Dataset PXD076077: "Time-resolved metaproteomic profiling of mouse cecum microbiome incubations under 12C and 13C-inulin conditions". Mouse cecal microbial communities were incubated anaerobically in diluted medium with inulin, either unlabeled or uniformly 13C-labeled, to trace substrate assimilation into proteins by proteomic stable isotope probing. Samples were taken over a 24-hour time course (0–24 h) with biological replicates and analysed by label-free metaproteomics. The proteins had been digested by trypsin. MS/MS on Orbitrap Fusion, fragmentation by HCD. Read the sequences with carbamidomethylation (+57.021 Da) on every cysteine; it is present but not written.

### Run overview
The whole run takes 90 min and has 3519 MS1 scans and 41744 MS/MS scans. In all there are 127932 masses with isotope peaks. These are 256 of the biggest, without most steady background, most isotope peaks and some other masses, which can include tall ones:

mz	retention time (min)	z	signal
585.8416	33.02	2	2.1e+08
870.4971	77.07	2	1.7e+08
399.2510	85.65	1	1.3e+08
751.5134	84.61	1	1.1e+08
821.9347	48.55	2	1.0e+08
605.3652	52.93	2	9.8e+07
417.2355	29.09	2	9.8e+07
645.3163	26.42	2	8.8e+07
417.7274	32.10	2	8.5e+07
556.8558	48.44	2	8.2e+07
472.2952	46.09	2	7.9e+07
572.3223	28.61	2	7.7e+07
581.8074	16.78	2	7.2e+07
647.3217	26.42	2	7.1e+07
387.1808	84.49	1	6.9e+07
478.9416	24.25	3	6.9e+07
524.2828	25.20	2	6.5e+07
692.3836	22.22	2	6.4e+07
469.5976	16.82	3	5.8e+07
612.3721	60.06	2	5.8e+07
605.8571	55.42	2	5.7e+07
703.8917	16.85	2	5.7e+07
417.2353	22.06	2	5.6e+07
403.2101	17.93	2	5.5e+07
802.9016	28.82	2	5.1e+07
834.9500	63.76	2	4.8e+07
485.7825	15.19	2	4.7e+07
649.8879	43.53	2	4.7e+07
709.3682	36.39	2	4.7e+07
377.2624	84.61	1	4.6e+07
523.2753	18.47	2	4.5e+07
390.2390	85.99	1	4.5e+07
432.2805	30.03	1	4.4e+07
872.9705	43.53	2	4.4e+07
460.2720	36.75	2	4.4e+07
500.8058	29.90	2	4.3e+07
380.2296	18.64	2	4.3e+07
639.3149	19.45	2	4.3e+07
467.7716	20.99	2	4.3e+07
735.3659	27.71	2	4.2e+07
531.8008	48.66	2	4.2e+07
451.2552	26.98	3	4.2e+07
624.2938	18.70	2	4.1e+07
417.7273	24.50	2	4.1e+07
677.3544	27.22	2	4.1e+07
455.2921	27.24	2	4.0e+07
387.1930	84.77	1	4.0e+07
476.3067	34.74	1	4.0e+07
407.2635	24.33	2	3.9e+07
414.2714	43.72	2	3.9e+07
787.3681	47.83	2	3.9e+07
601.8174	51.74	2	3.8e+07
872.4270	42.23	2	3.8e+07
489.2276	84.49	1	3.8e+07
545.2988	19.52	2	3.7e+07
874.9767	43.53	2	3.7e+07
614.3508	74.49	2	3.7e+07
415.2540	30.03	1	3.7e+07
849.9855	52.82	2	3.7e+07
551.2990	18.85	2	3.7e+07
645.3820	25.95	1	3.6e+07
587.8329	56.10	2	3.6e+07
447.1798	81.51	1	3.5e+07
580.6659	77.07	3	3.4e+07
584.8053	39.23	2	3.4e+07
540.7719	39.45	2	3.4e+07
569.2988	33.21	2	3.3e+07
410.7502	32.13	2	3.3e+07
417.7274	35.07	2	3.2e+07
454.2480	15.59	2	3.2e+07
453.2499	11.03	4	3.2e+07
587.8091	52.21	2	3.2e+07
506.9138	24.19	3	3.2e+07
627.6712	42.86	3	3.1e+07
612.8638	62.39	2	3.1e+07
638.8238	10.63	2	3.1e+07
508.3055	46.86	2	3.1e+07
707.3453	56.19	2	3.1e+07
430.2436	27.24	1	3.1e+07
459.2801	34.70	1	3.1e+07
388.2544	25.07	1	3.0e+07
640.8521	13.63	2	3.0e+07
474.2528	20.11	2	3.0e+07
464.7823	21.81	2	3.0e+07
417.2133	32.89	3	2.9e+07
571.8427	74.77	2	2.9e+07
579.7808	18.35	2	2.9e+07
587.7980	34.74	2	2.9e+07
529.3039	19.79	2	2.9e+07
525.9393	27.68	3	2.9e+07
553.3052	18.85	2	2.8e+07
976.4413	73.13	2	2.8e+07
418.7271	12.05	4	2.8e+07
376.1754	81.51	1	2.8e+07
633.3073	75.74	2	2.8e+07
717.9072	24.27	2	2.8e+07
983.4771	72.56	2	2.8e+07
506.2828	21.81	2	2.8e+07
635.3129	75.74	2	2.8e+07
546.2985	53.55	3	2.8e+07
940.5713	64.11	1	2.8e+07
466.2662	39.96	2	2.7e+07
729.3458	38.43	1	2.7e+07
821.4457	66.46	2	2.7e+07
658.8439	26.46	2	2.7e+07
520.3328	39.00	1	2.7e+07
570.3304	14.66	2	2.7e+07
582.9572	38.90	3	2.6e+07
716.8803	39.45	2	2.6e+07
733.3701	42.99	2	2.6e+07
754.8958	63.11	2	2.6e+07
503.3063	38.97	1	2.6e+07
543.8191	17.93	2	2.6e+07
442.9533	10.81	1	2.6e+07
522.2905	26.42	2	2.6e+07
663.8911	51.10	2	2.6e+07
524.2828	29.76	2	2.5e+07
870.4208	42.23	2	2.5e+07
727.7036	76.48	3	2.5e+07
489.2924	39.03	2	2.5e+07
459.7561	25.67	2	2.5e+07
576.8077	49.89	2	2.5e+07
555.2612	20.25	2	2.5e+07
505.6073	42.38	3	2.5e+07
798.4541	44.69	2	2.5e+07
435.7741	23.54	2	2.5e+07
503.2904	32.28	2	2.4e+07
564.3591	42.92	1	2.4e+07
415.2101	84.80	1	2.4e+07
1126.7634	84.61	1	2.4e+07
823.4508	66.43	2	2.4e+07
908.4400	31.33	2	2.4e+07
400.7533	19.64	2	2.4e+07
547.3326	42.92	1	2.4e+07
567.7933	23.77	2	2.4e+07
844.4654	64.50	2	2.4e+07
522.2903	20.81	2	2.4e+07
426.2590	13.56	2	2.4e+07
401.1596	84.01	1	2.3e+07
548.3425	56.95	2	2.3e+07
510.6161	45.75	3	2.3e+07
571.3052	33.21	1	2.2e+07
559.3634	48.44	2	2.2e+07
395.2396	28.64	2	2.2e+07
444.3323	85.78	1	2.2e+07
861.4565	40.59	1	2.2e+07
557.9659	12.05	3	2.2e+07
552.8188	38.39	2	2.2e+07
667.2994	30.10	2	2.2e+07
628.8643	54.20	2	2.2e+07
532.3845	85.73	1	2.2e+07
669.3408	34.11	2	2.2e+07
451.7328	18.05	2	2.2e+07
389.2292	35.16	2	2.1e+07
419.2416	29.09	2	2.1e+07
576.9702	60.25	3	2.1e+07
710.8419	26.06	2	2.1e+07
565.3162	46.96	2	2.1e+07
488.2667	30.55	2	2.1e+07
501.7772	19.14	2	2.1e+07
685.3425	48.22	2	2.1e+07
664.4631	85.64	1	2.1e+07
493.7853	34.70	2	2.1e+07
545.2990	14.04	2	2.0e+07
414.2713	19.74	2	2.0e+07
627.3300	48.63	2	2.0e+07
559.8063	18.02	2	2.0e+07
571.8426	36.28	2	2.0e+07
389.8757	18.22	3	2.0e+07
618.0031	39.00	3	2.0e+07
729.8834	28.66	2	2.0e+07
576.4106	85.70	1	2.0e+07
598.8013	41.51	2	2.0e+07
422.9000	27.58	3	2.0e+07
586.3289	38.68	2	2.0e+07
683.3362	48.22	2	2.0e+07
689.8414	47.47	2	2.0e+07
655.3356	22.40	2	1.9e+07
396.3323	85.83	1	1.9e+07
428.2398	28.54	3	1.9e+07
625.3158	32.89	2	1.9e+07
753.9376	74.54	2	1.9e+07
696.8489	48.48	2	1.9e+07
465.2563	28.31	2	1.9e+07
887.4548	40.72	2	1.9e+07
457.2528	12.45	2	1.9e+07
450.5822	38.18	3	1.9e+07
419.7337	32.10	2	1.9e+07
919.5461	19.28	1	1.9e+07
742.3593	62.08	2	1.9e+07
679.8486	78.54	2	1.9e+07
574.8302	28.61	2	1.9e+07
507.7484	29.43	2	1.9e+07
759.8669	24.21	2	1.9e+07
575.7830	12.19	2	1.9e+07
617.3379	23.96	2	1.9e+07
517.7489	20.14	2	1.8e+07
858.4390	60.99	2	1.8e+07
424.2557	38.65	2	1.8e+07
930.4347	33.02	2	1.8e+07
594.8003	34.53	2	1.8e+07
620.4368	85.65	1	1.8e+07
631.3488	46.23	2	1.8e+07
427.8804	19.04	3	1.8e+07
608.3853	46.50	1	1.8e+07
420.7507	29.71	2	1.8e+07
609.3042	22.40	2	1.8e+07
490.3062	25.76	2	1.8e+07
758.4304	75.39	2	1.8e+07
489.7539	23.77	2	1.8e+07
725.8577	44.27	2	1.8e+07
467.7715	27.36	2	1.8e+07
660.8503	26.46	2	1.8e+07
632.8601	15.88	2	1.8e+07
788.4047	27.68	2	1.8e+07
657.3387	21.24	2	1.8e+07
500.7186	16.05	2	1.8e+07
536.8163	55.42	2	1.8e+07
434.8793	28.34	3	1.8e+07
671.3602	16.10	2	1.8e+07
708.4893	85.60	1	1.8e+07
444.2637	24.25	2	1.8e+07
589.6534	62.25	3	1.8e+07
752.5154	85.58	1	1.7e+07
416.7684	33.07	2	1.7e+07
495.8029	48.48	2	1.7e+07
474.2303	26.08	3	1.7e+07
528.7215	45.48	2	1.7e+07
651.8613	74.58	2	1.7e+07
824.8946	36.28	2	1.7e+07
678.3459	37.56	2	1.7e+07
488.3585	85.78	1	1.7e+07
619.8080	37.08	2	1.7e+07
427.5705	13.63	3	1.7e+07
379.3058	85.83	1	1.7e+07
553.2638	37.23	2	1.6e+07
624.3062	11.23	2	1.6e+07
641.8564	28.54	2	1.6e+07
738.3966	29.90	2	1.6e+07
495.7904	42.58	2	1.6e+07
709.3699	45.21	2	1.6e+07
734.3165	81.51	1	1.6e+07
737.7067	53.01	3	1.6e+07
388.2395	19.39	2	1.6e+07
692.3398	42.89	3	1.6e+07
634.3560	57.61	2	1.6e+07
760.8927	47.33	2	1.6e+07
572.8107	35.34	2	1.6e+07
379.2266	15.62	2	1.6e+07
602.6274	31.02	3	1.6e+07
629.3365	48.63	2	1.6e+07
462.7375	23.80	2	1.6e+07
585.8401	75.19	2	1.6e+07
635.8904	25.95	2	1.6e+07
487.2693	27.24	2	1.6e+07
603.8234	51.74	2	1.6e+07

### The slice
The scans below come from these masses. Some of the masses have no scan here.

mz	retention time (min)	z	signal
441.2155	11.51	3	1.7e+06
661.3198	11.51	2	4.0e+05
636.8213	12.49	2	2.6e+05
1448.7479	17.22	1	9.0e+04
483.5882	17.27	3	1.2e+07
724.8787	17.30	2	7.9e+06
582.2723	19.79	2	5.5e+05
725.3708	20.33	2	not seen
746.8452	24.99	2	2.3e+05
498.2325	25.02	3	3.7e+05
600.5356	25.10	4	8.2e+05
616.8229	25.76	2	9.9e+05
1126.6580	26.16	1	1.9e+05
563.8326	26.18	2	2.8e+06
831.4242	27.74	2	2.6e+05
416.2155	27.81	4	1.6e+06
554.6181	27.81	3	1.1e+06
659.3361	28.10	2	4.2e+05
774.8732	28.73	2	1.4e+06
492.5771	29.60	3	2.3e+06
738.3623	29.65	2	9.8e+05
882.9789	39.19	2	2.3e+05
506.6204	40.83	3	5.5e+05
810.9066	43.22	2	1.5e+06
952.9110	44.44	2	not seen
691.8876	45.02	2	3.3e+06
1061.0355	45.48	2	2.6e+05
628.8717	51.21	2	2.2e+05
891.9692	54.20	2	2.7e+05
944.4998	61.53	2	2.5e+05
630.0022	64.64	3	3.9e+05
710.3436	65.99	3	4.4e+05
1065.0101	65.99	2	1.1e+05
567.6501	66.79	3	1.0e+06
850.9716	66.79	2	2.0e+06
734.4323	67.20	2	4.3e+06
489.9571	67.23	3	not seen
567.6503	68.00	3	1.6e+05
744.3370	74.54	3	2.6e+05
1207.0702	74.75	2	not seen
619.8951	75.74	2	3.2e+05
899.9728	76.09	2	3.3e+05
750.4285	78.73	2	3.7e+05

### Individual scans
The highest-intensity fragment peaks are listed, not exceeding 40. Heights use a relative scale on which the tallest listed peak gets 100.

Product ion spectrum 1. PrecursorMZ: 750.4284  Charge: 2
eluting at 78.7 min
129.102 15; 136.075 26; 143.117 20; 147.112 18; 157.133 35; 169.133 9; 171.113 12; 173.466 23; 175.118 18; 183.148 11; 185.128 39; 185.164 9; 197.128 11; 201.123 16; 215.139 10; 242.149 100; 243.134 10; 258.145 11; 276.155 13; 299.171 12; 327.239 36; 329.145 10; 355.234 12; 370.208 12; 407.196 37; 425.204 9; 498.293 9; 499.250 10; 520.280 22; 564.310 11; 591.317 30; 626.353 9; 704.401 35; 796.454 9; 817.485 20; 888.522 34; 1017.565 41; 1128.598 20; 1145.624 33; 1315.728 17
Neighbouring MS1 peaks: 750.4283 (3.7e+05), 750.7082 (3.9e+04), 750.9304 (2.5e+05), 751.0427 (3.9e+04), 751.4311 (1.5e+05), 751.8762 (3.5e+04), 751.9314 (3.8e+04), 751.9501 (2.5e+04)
Likeliest peptide: IAGLQEAILAIMEK
Probability correct: 99%
Close rivals: none close
Fragment annotation: 129.102 is y1-H2O | 143.117 is GL-CO internal | 147.112 is y1 | 157.133 is a2 | 171.113 is GL internal | 185.128 is b2 | 242.149 is b3 | 258.145 is y2-H2O | 276.155 is y2 | 299.171 is GLQ internal | 327.239 is a4 | 329.145 is QEA internal | 355.234 is b4 | 370.208 is AGLQ internal | 407.196 is y3 | 520.280 is y4 | 564.310 is y10-H2O^2 | 591.317 is y5 | 704.401 is y6 | 796.454 is b8 | 817.485 is y7 | 888.522 is y8 | 1017.565 is y9 | 1128.598 is y10-NH3 | 1145.624 is y10 | 1315.728 is y12

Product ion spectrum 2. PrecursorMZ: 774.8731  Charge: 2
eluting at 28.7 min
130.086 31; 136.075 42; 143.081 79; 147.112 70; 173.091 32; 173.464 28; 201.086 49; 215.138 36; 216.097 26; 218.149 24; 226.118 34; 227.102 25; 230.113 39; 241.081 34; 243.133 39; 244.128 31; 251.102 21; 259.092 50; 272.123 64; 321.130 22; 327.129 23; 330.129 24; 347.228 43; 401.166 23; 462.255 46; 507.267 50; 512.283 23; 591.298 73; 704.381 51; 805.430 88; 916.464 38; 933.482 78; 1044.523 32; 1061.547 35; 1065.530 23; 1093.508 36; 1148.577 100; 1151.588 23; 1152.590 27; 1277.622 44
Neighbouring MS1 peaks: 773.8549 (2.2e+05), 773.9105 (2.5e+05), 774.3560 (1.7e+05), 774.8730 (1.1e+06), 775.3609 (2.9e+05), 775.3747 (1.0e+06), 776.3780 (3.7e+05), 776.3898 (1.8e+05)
Likeliest peptide: AAEESQQTIEDSLK
Probability correct: 99%
Close rivals: none close
Fragment annotation: 130.086 is y1-NH3 | 143.081 is b2 | 147.112 is y1 | 173.091 is AE-CO internal | 201.086 is AE internal | 215.138 is TI internal | 216.097 is SQ internal | 230.113 is QT internal | 241.081 is EE-H2O internal | 243.133 is IE internal | 244.128 is a3 | 259.092 is EE internal | 272.123 is b3 | 330.129 is AEE internal | 347.228 is y3 | 401.166 is b4 | 462.255 is y4 | 591.298 is y5 | 704.381 is y6 | 805.430 is y7 | 916.464 is y8-NH3 | 933.482 is y8 | 1044.523 is y9-NH3 | 1061.547 is y9 | 1148.577 is y10 | 1277.622 is y11

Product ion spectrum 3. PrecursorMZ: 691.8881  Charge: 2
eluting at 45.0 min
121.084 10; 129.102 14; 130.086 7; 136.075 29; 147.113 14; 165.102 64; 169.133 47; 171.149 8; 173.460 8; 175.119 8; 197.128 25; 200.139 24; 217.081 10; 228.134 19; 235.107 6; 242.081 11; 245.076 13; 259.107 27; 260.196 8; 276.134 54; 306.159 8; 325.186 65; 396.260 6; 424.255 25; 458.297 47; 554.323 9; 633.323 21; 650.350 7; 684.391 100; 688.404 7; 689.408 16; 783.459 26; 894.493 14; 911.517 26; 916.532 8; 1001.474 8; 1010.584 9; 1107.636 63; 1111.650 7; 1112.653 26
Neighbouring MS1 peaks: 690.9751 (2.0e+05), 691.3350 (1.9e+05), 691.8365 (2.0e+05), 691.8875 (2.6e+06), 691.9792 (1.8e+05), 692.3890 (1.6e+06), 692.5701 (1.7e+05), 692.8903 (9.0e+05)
Likeliest peptide: FQPVQVPEPTIK
Probability correct: 99%
Close rivals: none close
Fragment annotation: 129.102 is y1-H2O | 130.086 is y1-NH3 | 147.113 is y1 | 169.133 is PV-CO internal | 197.128 is PV internal | 200.139 is VQ-CO internal | 228.134 is VQ internal | 259.107 is b2-NH3 | 260.196 is y2 | 276.134 is b2 | 325.186 is QPV internal | 424.255 is PVQV internal | 458.297 is y4 | 554.323 is y10^2 | 650.350 is PVQVPE internal | 684.391 is y6 | 783.459 is y7 | 894.493 is y8-NH3 | 911.517 is y8 | 1010.584 is y9 | 1107.636 is y10

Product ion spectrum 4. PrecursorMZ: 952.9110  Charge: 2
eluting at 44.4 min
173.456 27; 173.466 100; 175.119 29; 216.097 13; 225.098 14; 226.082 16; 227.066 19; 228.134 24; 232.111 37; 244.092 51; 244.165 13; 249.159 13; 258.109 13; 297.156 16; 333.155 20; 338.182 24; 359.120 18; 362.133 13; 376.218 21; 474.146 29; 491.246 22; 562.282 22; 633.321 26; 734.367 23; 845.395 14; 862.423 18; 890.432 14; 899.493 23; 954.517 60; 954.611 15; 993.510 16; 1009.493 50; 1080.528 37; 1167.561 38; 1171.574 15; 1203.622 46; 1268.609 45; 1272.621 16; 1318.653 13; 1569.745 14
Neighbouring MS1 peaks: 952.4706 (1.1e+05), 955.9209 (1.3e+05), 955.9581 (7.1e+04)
Likeliest peptide: DQDDYTSAFQTAADQTK
Probability correct: 99%
Close rivals: none close
Fragment annotation: 216.097 is a2 | 226.082 is b2-H2O | 227.066 is b2-NH3 | 244.092 is b2 | 258.109 is AAD internal | 359.120 is b3 | 376.218 is y3 | 474.146 is b4 | 491.246 is y4 | 562.282 is y5 | 633.321 is y6 | 734.367 is y7 | 845.395 is y8-NH3 | 862.423 is y8 | 1009.493 is y9 | 1080.528 is y10 | 1167.561 is y11 | 1268.609 is y12

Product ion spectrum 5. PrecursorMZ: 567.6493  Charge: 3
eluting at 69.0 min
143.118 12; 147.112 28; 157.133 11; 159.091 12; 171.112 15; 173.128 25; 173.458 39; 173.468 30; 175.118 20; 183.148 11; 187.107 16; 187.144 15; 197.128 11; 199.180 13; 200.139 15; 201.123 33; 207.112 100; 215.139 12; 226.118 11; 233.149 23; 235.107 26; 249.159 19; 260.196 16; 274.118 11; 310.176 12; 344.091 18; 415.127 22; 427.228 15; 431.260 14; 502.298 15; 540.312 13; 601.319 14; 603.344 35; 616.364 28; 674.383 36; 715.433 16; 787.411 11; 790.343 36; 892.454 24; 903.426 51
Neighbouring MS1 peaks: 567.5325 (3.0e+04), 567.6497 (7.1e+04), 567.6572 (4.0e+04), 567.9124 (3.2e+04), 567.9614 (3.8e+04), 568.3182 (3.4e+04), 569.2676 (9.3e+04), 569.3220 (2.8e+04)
Likeliest peptide: LGANAILGVSMATAAAAAK
Probability correct: 99%
Close rivals: none close
Fragment annotation: 143.118 is a2 | 147.112 is y1 | 171.112 is b2 | 200.139 is y2-H2O | 201.123 is y2-NH3 | 427.228 is b5 | 431.260 is y5 | 502.298 is y6 | 540.312 is b6 | 603.344 is y7 | 674.383 is y8 | 787.411 is y9-H2O | 892.454 is y10

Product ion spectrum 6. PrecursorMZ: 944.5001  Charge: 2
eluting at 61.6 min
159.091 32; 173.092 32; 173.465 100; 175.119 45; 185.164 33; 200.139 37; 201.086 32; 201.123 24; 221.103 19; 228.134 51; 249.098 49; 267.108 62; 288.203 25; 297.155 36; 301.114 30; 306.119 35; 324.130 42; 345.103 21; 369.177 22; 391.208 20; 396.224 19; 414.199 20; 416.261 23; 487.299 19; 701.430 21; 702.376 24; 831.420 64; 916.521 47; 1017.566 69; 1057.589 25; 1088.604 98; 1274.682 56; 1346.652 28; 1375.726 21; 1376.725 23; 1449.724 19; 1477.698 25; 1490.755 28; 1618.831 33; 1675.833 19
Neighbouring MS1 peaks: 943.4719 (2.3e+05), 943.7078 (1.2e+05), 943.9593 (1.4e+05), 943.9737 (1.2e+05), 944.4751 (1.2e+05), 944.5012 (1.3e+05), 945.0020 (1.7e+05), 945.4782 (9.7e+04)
Likeliest peptide: VLGGADTWATSQTIAGAIR
Probability correct: 65%
Close rivals: VLGGADTWATSQTLAGAIR (35%)
These differ only by I and L, which have the same mass.
Fragment annotation, taking the likeliest candidate: 159.091 is imm(W) | 175.119 is y1 | 185.164 is a2 | 228.134 is LGG internal | 288.203 is y2 | 301.114 is GGAD internal | 416.261 is y4 | 487.299 is y5 | 701.430 is y7 | 916.521 is y9 | 1017.566 is y10 | 1088.604 is y11 | 1274.682 is y12 | 1375.726 is y13 | 1376.725 is y13 13C | 1490.755 is y14 | 1675.833 is y17

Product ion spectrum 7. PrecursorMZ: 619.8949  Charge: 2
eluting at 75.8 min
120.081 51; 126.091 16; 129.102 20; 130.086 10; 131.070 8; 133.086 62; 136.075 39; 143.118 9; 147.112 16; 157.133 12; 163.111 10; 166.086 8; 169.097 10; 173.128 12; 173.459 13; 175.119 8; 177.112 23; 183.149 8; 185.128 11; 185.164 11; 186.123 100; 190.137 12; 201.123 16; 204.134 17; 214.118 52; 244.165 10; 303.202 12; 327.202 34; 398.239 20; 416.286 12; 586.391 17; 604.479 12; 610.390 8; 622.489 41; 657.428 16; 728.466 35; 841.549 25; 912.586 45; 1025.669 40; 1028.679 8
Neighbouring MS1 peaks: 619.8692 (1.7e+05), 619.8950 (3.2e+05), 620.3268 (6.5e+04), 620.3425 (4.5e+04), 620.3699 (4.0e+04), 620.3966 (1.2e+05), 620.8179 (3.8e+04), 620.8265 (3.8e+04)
Likeliest peptide: NVIAIAAGILVGK
Probability correct: 99%
Close rivals: none close
Fragment annotation: 129.102 is y1-H2O | 130.086 is y1-NH3 | 147.112 is y1 | 157.133 is IA-CO internal | 185.128 is IA internal | 186.123 is a2 | 204.134 is y2 | 214.118 is b2 | 303.202 is y3 | 327.202 is b3 | 398.239 is b4 | 416.286 is y4 | 586.391 is y6 | 657.428 is y7 | 728.466 is y8 | 841.549 is y9 | 912.586 is y10 | 1025.669 is y11

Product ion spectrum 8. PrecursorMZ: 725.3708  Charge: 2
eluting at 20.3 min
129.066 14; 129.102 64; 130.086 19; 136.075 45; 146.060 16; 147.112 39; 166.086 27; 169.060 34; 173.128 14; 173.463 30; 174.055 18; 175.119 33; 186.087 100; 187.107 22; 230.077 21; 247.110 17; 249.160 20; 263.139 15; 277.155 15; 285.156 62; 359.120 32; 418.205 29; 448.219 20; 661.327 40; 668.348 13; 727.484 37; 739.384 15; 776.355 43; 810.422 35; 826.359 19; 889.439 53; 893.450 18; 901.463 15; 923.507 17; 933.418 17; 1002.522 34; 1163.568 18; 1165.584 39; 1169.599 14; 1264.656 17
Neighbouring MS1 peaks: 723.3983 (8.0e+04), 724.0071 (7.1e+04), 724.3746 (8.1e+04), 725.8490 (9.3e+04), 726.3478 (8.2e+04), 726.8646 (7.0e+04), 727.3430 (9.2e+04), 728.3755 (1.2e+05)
Likeliest peptide: GQVYILN[Deamidated]KDEGGR
Probability correct: 99%
Close rivals: none close
Fragment annotation: 136.075 is imm(Y) | 169.060 is b2-NH3 | 175.119 is y1 | 186.087 is b2 | 249.160 is YI-CO internal | 263.139 is VY internal | 277.155 is YI internal | 285.156 is b3 | 359.120 is DEGG internal | 418.205 is y4 | 448.219 is b4 | 661.327 is y6 | 776.355 is y7 | 889.439 is y8 | 1002.522 is y9 | 1165.584 is y10 | 1264.656 is y11

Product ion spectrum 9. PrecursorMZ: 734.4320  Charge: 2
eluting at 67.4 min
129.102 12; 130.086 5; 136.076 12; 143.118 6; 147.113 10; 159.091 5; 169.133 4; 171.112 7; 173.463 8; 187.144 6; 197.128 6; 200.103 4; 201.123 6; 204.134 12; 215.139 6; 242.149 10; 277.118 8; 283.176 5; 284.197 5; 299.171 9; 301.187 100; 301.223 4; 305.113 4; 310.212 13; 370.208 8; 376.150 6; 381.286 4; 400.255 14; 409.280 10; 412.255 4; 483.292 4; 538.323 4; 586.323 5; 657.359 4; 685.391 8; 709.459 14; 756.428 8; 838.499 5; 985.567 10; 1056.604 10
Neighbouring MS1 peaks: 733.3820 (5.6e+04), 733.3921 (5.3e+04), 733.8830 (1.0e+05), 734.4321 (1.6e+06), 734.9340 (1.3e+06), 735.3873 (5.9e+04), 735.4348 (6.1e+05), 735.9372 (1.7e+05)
Likeliest peptide: LGIQAFEPVLVPGK
Probability correct: 99%
Close rivals: none close
Fragment annotation: 129.102 is y1-H2O | 130.086 is y1-NH3 | 143.118 is a2 | 147.113 is y1 | 169.133 is PV-CO internal | 171.112 is b2 | 197.128 is PV internal | 200.103 is QA internal | 204.134 is y2 | 242.149 is IQ internal | 277.118 is FE internal | 283.176 is y3-H2O | 284.197 is b3 | 299.171 is GIQ internal | 301.187 is y3 | 310.212 is PVL internal | 370.208 is GIQA internal | 400.255 is y4 | 409.280 is PVLV internal | 412.255 is b4 | 483.292 is b5 | 709.459 is y7 | 838.499 is y8 | 985.567 is y9 | 1056.604 is y10

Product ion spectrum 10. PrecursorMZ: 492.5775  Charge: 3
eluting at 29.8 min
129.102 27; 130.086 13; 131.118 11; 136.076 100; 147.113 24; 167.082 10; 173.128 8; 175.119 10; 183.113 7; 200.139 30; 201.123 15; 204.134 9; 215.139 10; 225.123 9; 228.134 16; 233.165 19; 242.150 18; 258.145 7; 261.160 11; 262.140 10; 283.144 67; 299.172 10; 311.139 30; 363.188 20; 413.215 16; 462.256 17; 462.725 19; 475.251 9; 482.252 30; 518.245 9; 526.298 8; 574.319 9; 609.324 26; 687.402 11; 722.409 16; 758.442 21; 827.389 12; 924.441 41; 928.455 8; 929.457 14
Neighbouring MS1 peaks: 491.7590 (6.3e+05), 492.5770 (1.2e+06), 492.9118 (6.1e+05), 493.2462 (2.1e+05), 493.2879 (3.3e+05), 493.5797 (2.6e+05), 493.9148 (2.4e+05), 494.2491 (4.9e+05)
Likeliest peptide: YFLQPGEDIHEK
Probability correct: 99%
Close rivals: none close
Fragment annotation: 129.102 is y1-H2O | 130.086 is y1-NH3 | 136.076 is imm(Y) | 147.113 is y1 | 233.165 is FL-CO internal | 242.150 is LQ internal | 258.145 is y2-H2O | 261.160 is FL internal | 283.144 is a2 | 311.139 is b2 | 413.215 is y3 | 462.725 is y8^2 | 518.245 is y9-NH3^2 | 526.298 is y4 | 827.389 is y7 | 924.441 is y8
Probably co-isolated: NLALVVGDGK (2+, m/z 493.29): 204.134 is y2 | 228.134 is b2 | 299.172 is b3 | 475.251 is y5 | 574.319 is y6 | 687.402 is y7 | 758.442 is y8

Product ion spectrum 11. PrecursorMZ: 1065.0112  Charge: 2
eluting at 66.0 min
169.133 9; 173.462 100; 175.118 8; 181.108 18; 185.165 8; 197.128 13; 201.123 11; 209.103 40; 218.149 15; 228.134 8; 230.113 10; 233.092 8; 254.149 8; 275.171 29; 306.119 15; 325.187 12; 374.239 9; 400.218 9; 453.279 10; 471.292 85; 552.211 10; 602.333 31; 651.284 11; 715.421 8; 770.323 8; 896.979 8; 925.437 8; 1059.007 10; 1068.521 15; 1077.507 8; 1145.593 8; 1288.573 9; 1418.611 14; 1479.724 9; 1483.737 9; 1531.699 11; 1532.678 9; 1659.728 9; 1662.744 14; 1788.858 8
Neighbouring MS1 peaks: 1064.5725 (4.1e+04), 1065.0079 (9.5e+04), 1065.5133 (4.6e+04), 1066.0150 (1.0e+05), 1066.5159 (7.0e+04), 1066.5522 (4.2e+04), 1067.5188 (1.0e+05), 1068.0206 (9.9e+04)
Likeliest peptide: HADNNVDIQEFMIMPVGAK
Probability correct: 99%
Close rivals: none close
Fragment annotation: 169.133 is PV-CO internal | 181.108 is a2 | 197.128 is PV internal | 201.123 is y2-NH3 | 209.103 is b2 | 218.149 is y2 | 228.134 is VGA internal | 254.149 is PVG internal | 275.171 is y3 | 306.119 is b3-H2O | 325.187 is PVGA internal | 374.239 is y4 | 471.292 is y5 | 552.211 is b5 | 602.333 is y6 | 651.284 is b6 | 715.421 is y7 | 1788.858 is y16-NH3

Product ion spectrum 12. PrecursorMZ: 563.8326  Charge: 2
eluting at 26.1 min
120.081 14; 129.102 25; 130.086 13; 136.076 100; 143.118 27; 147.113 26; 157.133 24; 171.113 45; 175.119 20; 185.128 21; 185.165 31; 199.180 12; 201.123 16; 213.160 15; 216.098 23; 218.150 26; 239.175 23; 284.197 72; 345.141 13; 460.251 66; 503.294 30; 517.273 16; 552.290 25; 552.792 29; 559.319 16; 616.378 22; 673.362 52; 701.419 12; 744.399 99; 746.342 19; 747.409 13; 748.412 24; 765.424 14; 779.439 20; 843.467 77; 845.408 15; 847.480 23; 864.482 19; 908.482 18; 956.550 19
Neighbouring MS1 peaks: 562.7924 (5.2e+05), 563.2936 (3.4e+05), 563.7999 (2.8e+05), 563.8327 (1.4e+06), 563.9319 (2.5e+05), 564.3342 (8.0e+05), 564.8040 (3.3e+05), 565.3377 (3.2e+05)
Likeliest peptide: VAIVANVPTSR
Probability correct: 99%
Close rivals: none close
Fragment annotation: 143.118 is a2 | 157.133 is AI-CO internal | 171.113 is b2 | 175.119 is y1 | 185.128 is AI internal | 185.165 is IV-CO internal | 213.160 is IV internal | 284.197 is b3 | 460.251 is y4 | 559.319 is y5 | 673.362 is y6 | 744.399 is y7 | 843.467 is y8 | 956.550 is y9

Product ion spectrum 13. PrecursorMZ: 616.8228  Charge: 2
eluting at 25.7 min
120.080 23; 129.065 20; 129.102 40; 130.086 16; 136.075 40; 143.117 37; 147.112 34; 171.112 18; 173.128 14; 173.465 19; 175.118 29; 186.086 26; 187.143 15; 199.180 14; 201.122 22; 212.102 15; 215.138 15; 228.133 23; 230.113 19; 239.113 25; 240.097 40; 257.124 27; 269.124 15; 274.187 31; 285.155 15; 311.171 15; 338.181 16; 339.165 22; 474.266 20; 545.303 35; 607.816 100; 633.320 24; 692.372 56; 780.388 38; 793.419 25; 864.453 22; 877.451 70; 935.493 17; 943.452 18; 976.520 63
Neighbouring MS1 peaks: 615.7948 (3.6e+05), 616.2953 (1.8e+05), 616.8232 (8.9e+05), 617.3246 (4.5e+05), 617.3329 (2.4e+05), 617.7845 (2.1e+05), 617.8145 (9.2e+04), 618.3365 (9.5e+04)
Likeliest peptide: QQVGQFAAEVR
Probability correct: 99%
Close rivals: none close
Fragment annotation: 120.080 is imm(F) | 175.118 is y1 | 186.086 is GQ internal | 228.133 is QV internal | 239.113 is b2-H2O | 240.097 is b2-NH3 | 257.124 is b2 | 274.187 is y2 | 285.155 is QVG internal | 338.181 is b3-H2O | 339.165 is b3-NH3 | 474.266 is y4 | 545.303 is y5 | 607.816 is parent-H2O^2 | 692.372 is y6 | 877.451 is y8 | 976.520 is y9

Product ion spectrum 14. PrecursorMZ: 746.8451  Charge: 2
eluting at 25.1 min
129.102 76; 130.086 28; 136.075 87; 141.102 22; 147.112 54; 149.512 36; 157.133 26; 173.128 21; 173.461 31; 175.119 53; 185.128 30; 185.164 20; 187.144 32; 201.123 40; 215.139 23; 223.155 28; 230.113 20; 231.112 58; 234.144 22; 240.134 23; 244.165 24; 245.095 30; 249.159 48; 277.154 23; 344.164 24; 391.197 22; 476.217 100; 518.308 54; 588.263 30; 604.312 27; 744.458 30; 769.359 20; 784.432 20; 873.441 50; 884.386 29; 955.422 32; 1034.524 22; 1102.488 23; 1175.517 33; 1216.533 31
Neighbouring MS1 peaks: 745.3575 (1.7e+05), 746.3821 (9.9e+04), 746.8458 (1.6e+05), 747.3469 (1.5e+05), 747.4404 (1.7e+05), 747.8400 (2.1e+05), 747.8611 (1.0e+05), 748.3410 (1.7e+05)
Likeliest peptide: LYNFADNHDVER
Probability correct: 99%
Close rivals: none close
Fragment annotation: 136.075 is imm(Y) | 175.119 is y1 | 249.159 is a2 | 277.154 is b2 | 391.197 is b3 | 769.359 is y6 | 884.386 is y7 | 955.422 is y8 | 1102.488 is y9 | 1216.533 is y10

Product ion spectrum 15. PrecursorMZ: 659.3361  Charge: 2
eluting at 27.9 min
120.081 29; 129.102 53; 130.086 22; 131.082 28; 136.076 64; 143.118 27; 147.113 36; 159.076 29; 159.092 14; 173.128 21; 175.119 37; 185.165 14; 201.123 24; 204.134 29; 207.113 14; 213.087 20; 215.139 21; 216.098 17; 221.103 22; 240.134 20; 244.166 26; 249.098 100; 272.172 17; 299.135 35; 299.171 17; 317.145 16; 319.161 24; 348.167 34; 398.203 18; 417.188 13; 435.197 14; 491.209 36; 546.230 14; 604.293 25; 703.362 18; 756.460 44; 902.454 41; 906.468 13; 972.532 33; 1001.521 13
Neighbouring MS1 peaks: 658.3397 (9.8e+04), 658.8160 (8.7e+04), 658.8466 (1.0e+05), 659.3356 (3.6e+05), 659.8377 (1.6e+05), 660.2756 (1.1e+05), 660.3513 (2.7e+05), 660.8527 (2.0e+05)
Likeliest peptide: SAGTVAQVLGN[Deamidated]DGK
Probability correct: 98%
Close rivals: none close
Fragment annotation: 129.102 is y1-H2O | 130.086 is y1-NH3 | 131.082 is a2 | 147.113 is y1 | 159.076 is b2 | 204.134 is y2 | 216.098 is b3 | 299.135 is b4-H2O | 299.171 is VAQ internal | 317.145 is b4 | 319.161 is y3 | 398.203 is b5-H2O | 491.209 is y5 | 604.293 is y6 | 703.362 is y7 | 902.454 is y9 | 1001.521 is y10

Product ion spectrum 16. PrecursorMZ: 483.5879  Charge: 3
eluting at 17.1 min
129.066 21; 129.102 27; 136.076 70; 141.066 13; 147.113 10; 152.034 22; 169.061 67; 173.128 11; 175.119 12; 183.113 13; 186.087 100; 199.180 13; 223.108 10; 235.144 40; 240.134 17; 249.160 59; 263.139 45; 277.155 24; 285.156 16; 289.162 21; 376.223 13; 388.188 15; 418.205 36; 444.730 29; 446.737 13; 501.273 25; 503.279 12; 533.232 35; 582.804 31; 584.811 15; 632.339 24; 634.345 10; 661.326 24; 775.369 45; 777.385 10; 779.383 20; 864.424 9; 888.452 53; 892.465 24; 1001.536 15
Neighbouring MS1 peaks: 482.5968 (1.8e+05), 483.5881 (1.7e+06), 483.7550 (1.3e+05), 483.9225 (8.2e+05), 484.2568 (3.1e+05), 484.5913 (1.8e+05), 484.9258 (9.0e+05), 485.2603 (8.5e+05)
Against scan 8, the neutral mass is about 0.99 Da lighter. Shared peaks include scan 8's b2, b3, y1, y4 and y6. Moved by the same mass: scan 8's y7 to 775.369, y8 to 888.452, y9 to 1001.536.
Likeliest peptide: GQVYILNKDEGGR
Probability correct: 99%
Close rivals: none close
Fragment annotation: 136.076 is imm(Y) | 169.061 is b2-NH3 | 175.119 is y1 | 186.087 is b2 | 235.144 is VY-CO internal | 249.160 is YI-CO internal | 263.139 is VY internal | 277.155 is YI internal | 285.156 is b3 | 289.162 is y3 | 376.223 is VYI internal | 388.188 is y7^2 | 418.205 is y4 | 444.730 is y8^2 | 501.273 is y9^2 | 533.232 is y5 | 582.804 is y10^2 | 632.339 is y11^2 | 661.326 is y6 | 775.369 is y7 | 888.452 is y8 | 1001.536 is y9

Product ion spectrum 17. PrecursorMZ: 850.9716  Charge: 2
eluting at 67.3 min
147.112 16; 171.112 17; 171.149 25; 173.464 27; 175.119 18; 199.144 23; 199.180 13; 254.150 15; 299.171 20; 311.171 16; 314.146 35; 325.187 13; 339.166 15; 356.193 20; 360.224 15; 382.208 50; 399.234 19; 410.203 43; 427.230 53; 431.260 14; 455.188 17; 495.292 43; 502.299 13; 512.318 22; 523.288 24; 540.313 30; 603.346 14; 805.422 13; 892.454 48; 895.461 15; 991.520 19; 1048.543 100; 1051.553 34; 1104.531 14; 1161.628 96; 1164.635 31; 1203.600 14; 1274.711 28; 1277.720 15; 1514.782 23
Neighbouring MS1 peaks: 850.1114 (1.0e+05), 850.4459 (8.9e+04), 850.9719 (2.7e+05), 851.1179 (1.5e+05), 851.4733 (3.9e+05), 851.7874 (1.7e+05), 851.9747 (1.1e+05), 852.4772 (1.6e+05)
Same neutral mass as scan 5, in a different charge state, but 2 min earlier. Shared peaks include scan 5's b2, b5, b6, y1, y5, y6, y7 and y10.
Likeliest peptide: LGANAILGVSMATAAAAAK
Probability correct: 99%
Close rivals: none close
Fragment annotation: 147.112 is y1 | 171.112 is b2 | 299.171 is NAI internal | 314.146 is GANA internal | 339.166 is b4-NH3 | 356.193 is b4 | 360.224 is y4 | 399.234 is a5 | 410.203 is b5-NH3 | 427.230 is b5 | 431.260 is y5 | 502.299 is y6 | 512.318 is a6 | 523.288 is b6-NH3 | 540.313 is b6 | 603.346 is y7 | 805.422 is y9 | 892.454 is y10 | 991.520 is y11 | 1048.543 is y12 | 1161.628 is y13 | 1274.711 is y14

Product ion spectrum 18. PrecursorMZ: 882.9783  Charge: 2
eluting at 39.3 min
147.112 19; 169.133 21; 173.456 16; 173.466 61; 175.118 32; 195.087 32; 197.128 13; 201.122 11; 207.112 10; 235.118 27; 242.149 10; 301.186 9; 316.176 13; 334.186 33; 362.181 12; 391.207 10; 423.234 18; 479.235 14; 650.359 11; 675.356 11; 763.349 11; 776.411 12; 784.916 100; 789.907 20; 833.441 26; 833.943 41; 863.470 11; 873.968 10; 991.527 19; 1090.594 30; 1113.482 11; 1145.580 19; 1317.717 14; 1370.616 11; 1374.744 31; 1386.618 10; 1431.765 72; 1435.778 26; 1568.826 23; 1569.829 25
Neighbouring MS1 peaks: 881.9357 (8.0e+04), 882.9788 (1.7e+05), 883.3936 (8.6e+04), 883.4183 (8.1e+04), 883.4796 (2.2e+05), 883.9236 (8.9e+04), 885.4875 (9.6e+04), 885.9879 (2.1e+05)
Likeliest peptide: VPHGGGGIVQNVQVFTR
Probability correct: 99%
Close rivals: none close
Fragment annotation: 169.133 is a2 | 175.118 is y1 | 195.087 is HG internal | 197.128 is b2 | 235.118 is PH internal | 316.176 is b3-H2O | 334.186 is b3 | 391.207 is b4 | 423.234 is y3 | 650.359 is y5 | 675.356 is b8 | 784.916 is y15^2 | 833.441 is y16^2 | 833.943 is y16^2 13C | 863.470 is y7 | 873.968 is parent-H2O^2 | 991.527 is y8 | 1090.594 is y9 | 1317.717 is y12 | 1374.744 is y13 | 1431.765 is y14 | 1568.826 is y15 | 1569.829 is y15 13C

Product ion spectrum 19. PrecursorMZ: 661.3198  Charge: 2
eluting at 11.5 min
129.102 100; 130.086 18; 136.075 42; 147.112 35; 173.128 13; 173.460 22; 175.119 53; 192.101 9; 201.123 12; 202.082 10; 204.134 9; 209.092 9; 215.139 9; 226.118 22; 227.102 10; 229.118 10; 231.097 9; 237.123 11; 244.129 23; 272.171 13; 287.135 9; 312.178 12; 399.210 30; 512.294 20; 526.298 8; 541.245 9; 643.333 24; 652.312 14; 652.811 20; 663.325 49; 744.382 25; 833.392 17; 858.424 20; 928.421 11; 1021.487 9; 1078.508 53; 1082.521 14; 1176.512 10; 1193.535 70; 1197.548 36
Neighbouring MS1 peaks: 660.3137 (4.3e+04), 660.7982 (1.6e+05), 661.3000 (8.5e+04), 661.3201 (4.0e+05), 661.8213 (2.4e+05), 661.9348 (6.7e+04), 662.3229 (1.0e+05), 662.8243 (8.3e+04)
Likeliest peptide: KN[Deamidated]GYNTMISHR
Probability correct: 99%
Close rivals: none close
Fragment annotation: 136.075 is imm(Y) | 173.128 is IS-CO internal | 175.119 is y1 | 201.123 is IS internal | 226.118 is b2-H2O | 227.102 is b2-NH3 | 244.129 is b2 | 312.178 is y2 | 399.210 is y3 | 512.294 is y4 | 643.333 is y5 | 652.312 is parent-H2O^2 | 652.811 is parent-NH3^2 | 744.382 is y6 | 858.424 is y7 | 1021.487 is y8 | 1078.508 is y9 | 1176.512 is y10-NH3 | 1193.535 is y10

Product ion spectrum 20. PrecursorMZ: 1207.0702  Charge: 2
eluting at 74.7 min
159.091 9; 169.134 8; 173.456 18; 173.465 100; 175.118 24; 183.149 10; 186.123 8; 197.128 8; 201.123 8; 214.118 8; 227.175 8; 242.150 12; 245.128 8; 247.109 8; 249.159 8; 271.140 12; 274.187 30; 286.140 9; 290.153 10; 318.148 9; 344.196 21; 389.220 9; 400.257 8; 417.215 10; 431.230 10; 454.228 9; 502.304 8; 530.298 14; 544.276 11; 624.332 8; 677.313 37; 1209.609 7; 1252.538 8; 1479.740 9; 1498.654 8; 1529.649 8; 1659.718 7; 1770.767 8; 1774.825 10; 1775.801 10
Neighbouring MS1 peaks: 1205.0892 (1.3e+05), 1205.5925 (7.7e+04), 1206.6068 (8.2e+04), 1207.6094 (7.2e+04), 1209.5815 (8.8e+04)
Likeliest peptide: IGDIGSVIQNYVEDENGYGDVR with an M+1 precursor
Probability correct: 90%
Close rivals: none close
Fragment annotation: 175.118 is y1 | 274.187 is y2 | 286.140 is b3 | 624.332 is b7-H2O | 1252.538 is y11 | 1529.649 is y13 | 1770.767 is y15

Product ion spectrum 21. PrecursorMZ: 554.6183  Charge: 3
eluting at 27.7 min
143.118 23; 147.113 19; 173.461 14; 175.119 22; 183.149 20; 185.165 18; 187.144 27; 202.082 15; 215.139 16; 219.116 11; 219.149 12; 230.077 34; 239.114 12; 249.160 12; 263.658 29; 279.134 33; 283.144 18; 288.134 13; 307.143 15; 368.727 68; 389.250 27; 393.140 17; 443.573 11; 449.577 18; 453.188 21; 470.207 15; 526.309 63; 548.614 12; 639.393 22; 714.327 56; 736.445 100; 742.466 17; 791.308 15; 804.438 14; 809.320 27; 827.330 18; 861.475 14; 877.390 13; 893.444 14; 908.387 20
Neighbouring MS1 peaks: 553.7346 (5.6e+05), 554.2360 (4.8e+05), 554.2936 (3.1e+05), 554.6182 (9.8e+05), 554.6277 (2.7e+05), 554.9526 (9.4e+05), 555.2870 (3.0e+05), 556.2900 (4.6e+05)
Likeliest peptide: EWHTEGSVPLHTLR
Probability correct: 99%
Close rivals: none close
Fragment annotation: 175.119 is y1 | 187.144 is TL-CO internal | 215.139 is TL internal | 239.114 is HT internal | 263.658 is y4^2 | 288.134 is a2 | 368.727 is y6^2 | 389.250 is y3 | 449.577 is y12^3 | 453.188 is b3 | 526.309 is y4 | 548.614 is parent-H2O^3 | 639.393 is y5 | 736.445 is y6 | 809.320 is b7-H2O | 827.330 is b7 | 908.387 is b8-H2O

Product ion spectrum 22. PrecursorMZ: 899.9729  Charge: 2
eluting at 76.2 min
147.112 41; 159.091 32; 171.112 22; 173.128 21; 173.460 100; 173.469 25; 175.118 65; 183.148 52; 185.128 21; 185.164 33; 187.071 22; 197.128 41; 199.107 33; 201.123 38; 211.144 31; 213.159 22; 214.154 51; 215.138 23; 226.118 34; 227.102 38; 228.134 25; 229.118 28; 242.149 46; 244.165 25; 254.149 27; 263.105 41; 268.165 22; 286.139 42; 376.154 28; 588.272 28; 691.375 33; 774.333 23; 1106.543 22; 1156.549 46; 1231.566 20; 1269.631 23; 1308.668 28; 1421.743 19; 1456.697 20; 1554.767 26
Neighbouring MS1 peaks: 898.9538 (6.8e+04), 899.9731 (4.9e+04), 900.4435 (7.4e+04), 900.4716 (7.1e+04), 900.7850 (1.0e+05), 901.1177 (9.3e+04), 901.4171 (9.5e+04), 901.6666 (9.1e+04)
Likeliest peptide: QIVGEIGGLMVYEMTR with an M+3 precursor
Probability correct: 40%
Close rivals: none close
Fragment annotation: 175.118 is y1 | 214.154 is a2 | 242.149 is b2 | 1156.549 is y10 | 1269.631 is y11 | 1554.767 is y14

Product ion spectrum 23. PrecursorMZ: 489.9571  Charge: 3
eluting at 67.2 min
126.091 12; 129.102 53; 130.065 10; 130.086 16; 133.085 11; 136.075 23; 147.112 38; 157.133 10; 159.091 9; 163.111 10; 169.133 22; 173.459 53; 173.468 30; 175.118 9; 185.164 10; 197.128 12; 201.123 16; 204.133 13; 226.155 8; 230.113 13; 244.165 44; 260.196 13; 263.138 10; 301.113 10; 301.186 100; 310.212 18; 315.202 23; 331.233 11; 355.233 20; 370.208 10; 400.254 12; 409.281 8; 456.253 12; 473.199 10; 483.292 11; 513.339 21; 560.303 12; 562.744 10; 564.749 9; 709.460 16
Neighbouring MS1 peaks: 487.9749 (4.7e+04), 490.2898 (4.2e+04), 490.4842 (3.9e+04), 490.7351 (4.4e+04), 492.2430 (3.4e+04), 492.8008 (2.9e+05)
Same neutral mass as scan 9, at another charge and at about the same time. Recurring here: that scan's b5, y1, y2, y3, y4 and y7.
Likeliest peptide: LGIQAFEPVLVPGK
Probability correct: 99%
Close rivals: none close
Fragment annotation: 129.102 is y1-H2O | 130.086 is y1-NH3 | 147.112 is y1 | 204.133 is y2 | 301.186 is y3 | 310.212 is PVL internal | 355.233 is y7^2 | 370.208 is GIQA internal | 400.254 is y4 | 409.281 is PVLV internal | 483.292 is b5 | 513.339 is y5 | 709.460 is y7

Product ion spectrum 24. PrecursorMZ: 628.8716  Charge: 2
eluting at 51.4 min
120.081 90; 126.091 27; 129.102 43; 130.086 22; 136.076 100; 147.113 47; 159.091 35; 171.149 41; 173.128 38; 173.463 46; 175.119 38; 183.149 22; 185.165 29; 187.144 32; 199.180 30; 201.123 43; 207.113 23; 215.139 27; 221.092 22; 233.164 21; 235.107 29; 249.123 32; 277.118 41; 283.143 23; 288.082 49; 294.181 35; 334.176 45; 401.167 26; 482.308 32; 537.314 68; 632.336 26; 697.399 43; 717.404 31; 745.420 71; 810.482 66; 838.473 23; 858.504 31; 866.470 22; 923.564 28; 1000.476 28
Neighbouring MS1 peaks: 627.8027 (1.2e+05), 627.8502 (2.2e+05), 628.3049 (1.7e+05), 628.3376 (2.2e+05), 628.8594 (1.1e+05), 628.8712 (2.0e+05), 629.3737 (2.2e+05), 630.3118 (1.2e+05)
Likeliest peptide: YGLIITNPPIR
Probability correct: 99%
Close rivals: none close
Fragment annotation: 136.076 is imm(Y) | 175.119 is y1 | 221.092 is b2 | 334.176 is b3 | 482.308 is y4 | 697.399 is y6 | 810.482 is y7 | 923.564 is y8

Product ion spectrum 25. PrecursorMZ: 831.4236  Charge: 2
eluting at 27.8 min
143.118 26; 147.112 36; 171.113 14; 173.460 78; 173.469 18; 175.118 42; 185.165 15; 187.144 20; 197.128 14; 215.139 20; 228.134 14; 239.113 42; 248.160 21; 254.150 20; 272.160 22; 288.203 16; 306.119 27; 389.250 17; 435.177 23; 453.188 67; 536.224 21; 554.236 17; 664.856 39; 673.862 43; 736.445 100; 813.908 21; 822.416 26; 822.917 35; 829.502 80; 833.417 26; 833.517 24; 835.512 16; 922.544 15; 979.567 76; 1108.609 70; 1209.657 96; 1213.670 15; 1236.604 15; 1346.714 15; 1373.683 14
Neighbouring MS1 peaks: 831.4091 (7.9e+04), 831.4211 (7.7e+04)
The same neutral mass as scan 21, at another charge and at about the same time. The peaks in common include that scan's b3, y1, y3 and y6.
Likeliest peptide: EWHTEGSVPLHTLR
Probability correct: 99%
Close rivals: none close
Fragment annotation: 175.118 is y1 | 187.144 is TL-CO internal | 197.128 is VP internal | 215.139 is TL internal | 239.113 is HT internal | 288.203 is y2 | 389.250 is y3 | 435.177 is b3-H2O | 453.188 is b3 | 536.224 is b4-H2O | 554.236 is b4 | 664.856 is y12-H2O^2 | 673.862 is y12^2 | 736.445 is y6 | 822.416 is parent-H2O^2 | 822.917 is parent-H2O^2 13C | 835.512 is y7 | 922.544 is y8 | 979.567 is y9 | 1108.609 is y10 | 1209.657 is y11 | 1346.714 is y12

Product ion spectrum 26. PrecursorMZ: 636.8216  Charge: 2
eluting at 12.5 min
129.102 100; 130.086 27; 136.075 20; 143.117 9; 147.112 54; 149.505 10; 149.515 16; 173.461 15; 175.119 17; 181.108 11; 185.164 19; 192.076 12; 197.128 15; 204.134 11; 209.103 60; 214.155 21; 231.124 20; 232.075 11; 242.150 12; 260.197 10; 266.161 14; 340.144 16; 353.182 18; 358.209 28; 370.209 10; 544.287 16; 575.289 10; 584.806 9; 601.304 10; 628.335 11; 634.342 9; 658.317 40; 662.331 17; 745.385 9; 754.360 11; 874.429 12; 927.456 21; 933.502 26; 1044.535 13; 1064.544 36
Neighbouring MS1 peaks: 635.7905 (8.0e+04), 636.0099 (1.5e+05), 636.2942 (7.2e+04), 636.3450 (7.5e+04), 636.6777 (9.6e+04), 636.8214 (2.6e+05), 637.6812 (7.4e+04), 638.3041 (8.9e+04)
Likeliest peptide: AHMGAGSITSNVK
Probability correct: 90%
Close rivals: none close
Fragment annotation: 129.102 is y1-H2O | 130.086 is y1-NH3 | 147.112 is y1 | 181.108 is a2 | 209.103 is b2 | 340.144 is b3 | 601.304 is y12^2 | 933.502 is y10 | 1064.544 is y11

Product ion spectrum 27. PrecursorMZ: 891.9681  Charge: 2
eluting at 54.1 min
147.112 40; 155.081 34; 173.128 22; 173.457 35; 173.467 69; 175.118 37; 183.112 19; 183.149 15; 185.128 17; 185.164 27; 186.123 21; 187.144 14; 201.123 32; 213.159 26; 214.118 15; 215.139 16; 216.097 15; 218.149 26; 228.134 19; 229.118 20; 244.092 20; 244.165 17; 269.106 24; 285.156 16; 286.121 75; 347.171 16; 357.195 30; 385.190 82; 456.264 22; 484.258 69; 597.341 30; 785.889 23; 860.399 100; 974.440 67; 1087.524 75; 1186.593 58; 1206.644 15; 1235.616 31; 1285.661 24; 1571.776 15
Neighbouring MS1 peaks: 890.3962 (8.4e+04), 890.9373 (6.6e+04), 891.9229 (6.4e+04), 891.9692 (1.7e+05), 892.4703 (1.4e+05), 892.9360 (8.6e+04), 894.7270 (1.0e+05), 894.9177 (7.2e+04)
Likeliest peptide: VIPGMVVINPSDDVEAK
Probability correct: 99%
Close rivals: none close
Fragment annotation: 147.112 is y1 | 185.164 is a2 | 201.123 is y2-NH3 | 213.159 is b2 | 218.149 is y2 | 286.121 is PGM internal | 385.190 is PGMV internal | 484.258 is PGMVV internal | 597.341 is b6 | 785.889 is y15^2 | 860.399 is y8 | 974.440 is y9 | 1087.524 is y10 | 1186.593 is y11 | 1285.661 is y12

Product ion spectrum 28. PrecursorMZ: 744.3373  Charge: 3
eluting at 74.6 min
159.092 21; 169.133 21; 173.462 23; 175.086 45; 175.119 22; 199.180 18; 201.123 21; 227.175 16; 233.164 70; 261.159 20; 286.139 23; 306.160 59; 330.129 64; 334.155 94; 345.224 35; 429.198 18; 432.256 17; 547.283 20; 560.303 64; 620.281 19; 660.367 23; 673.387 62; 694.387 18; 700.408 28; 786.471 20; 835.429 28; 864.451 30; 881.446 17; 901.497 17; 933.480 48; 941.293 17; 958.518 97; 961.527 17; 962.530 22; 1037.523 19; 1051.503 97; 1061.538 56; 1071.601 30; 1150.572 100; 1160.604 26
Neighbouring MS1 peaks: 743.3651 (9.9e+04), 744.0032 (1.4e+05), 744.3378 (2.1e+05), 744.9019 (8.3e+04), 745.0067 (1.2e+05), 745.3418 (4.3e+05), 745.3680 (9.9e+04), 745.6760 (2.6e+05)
Likeliest peptide: YM[Oxidation]NDNDN[Deamidated]GFALGDIIGDQLK with an M+1 precursor
Probability correct: 60%
Close rivals: YM[Oxidation]NDN[Deamidated]DNGFALGDIIGDQLK with an M+1 precursor (15%); YM[Oxidation]N[Deamidated]DNDNGFALGDIIGDQLK with an M+1 precursor (15%)
Fragment annotation, taking the likeliest candidate: 286.139 is LGD internal | 560.303 is y5 | 673.387 is y6 | 786.471 is y7 | 901.497 is y8 | 941.293 is b8 | 958.518 is y9 | 1071.601 is y10

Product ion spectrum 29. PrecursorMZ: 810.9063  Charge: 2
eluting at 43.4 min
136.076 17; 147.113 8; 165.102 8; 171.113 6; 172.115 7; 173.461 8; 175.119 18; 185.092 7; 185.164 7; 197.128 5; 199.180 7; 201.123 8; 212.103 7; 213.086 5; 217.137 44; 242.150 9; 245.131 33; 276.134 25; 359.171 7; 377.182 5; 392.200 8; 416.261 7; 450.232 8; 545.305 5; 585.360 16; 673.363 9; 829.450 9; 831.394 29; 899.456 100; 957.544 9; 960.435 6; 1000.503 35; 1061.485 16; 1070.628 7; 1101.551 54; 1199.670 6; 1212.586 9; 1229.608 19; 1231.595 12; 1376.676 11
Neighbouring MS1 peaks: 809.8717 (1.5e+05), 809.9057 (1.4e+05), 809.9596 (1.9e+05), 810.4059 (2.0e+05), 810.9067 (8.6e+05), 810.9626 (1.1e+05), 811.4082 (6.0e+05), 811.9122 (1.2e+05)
Likeliest peptide: MLFQTTPEQEQLR
Probability correct: 99%
Close rivals: none close
Fragment annotation: 175.119 is y1 | 217.137 is a2 | 242.150 is QL internal | 245.131 is b2 | 276.134 is FQ internal | 359.171 is FQT-H2O internal | 377.182 is FQT internal | 392.200 is b3 | 416.261 is y3 | 450.232 is y7^2 | 545.305 is y4 | 673.363 is y5 | 899.456 is y7 | 1000.503 is y8 | 1101.551 is y9 | 1212.586 is y10-NH3 | 1229.608 is y10 | 1376.676 is y11

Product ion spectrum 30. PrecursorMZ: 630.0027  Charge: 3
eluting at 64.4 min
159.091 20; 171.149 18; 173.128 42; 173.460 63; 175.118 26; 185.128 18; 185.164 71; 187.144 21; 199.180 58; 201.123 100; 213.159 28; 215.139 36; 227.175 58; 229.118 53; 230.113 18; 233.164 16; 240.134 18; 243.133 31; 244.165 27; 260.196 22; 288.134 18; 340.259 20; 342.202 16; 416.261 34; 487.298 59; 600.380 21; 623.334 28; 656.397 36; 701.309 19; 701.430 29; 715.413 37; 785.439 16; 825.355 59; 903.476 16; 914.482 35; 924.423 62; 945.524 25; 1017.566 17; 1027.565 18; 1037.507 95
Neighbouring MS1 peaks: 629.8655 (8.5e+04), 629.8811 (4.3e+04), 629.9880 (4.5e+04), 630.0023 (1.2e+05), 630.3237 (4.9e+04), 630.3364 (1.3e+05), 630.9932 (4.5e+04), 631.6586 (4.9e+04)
Likeliest peptide: VLGGADTWATSQTIAGAIR
Probability correct: 55%
Close rivals: VLGGADTWATSQTLAGAIR (30%)
These differ only by I and L, which have the same mass.
Fragment annotation, taking the likeliest candidate: 159.091 is imm(W) | 175.118 is y1 | 185.164 is a2 | 213.159 is b2 | 416.261 is y4 | 487.298 is y5 | 600.380 is y6 | 701.430 is y7 | 1017.566 is y10

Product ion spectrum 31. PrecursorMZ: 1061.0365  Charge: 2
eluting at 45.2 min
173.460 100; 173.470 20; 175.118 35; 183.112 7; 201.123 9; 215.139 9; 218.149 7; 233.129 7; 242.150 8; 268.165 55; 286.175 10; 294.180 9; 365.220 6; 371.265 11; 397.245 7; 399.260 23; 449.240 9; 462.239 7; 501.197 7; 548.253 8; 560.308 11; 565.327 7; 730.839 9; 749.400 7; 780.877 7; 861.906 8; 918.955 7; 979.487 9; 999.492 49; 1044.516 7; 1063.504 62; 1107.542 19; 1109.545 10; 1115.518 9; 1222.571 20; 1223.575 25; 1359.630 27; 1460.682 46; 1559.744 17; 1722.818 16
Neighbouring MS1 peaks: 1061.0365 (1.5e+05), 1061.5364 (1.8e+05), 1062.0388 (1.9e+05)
Likeliest peptide: ATIIYVTHDQTEAMTLGTR
Probability correct: 99%
Close rivals: none close
Fragment annotation: 175.118 is y1 | 183.112 is VT-H2O internal | 201.123 is VT internal | 215.139 is TI internal | 268.165 is b3-H2O | 286.175 is b3 | 371.265 is a4 | 399.260 is b4 | 730.839 is y13^2 | 749.400 is y7 | 861.906 is y15^2 | 979.487 is y9 | 1107.542 is y10 | 1222.571 is y11 | 1223.575 is y11 13C | 1359.630 is y12 | 1460.682 is y13 | 1559.744 is y14 | 1722.818 is y15

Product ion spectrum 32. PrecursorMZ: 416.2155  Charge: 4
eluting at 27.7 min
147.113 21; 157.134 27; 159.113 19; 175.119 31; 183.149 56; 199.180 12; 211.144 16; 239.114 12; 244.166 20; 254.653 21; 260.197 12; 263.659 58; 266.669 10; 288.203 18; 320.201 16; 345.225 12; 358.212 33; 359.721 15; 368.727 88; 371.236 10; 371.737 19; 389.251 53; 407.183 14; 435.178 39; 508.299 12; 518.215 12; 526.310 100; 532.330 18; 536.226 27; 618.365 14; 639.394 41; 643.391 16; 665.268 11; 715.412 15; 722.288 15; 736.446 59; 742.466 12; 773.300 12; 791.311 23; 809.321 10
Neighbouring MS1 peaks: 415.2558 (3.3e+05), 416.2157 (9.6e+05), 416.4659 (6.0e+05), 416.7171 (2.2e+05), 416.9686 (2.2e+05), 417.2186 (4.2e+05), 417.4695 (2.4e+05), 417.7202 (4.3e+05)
Same neutral mass as scan 21, at another charge and at about the same time. Recurring here: that scan's y1, y3, y4, y4^2, y5, y6 and y6^2.
Likeliest peptide: EWHTEGSVPLHTLR
Probability correct: 90%
Close rivals: none close
Fragment annotation: 175.119 is y1 | 183.149 is PL-CO internal | 211.144 is PL internal | 239.114 is HT internal | 254.653 is y4-H2O^2 | 263.659 is y4^2 | 288.203 is y2 | 320.201 is y5^2 | 359.721 is y6-H2O^2 | 368.727 is y6^2 | 371.236 is y3-H2O | 389.251 is y3 | 435.178 is b3-H2O | 508.299 is y4-H2O | 526.310 is y4 | 536.226 is b4-H2O | 639.394 is y5 | 665.268 is b5-H2O | 722.288 is b6-H2O | 736.446 is y6 | 809.321 is b7-H2O

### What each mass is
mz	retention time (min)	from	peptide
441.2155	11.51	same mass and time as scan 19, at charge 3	KN[Deamidated]GYNTMISHR
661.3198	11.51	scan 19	KN[Deamidated]GYNTMISHR
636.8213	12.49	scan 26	AHMGAGSITSNVK
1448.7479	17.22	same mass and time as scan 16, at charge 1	GQVYILNKDEGGR
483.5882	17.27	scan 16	GQVYILNKDEGGR
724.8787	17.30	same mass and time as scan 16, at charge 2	GQVYILNKDEGGR
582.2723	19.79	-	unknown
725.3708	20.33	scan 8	GQVYILN[Deamidated]KDEGGR
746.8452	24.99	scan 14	LYNFADNHDVER
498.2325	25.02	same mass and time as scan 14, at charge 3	LYNFADNHDVER
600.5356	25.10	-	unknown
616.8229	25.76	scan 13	QQVGQFAAEVR
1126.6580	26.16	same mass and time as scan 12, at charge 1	VAIVANVPTSR
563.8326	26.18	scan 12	VAIVANVPTSR
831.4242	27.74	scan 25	EWHTEGSVPLHTLR
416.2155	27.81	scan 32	EWHTEGSVPLHTLR
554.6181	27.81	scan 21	EWHTEGSVPLHTLR
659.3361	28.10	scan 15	SAGTVAQVLGN[Deamidated]DGK
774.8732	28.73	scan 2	AAEESQQTIEDSLK
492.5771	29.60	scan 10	YFLQPGEDIHEK
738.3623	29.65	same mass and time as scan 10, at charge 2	YFLQPGEDIHEK
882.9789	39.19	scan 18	VPHGGGGIVQNVQVFTR
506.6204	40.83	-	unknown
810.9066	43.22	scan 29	MLFQTTPEQEQLR
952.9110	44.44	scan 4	DQDDYTSAFQTAADQTK
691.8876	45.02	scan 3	FQPVQVPEPTIK
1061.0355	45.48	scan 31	ATIIYVTHDQTEAMTLGTR
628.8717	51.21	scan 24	YGLIITNPPIR
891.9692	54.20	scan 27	VIPGMVVINPSDDVEAK
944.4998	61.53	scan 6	VLGGADTWATSQTIAGAIR (I or L uncertain)
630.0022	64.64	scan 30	VLGGADTWATSQTIAGAIR (I or L uncertain)
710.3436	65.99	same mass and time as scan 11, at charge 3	HADNNVDIQEFMIMPVGAK
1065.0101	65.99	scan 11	HADNNVDIQEFMIMPVGAK
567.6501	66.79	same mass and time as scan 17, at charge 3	LGANAILGVSMATAAAAAK
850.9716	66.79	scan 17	LGANAILGVSMATAAAAAK
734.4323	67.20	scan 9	LGIQAFEPVLVPGK
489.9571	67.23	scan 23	LGIQAFEPVLVPGK
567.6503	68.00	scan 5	LGANAILGVSMATAAAAAK
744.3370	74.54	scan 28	YM[Oxidation]NDNDN[Deamidated]GFALGDIIGDQLK with an M+1 precursor (uncertain)
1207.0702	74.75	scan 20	IGDIGSVIQNYVEDENGYGDVR with an M+1 precursor
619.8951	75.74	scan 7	NVIAIAAGILVGK
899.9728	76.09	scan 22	QIVGEIGGLMVYEMTR with an M+3 precursor (only a guess)
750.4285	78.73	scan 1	IAGLQEAILAIMEK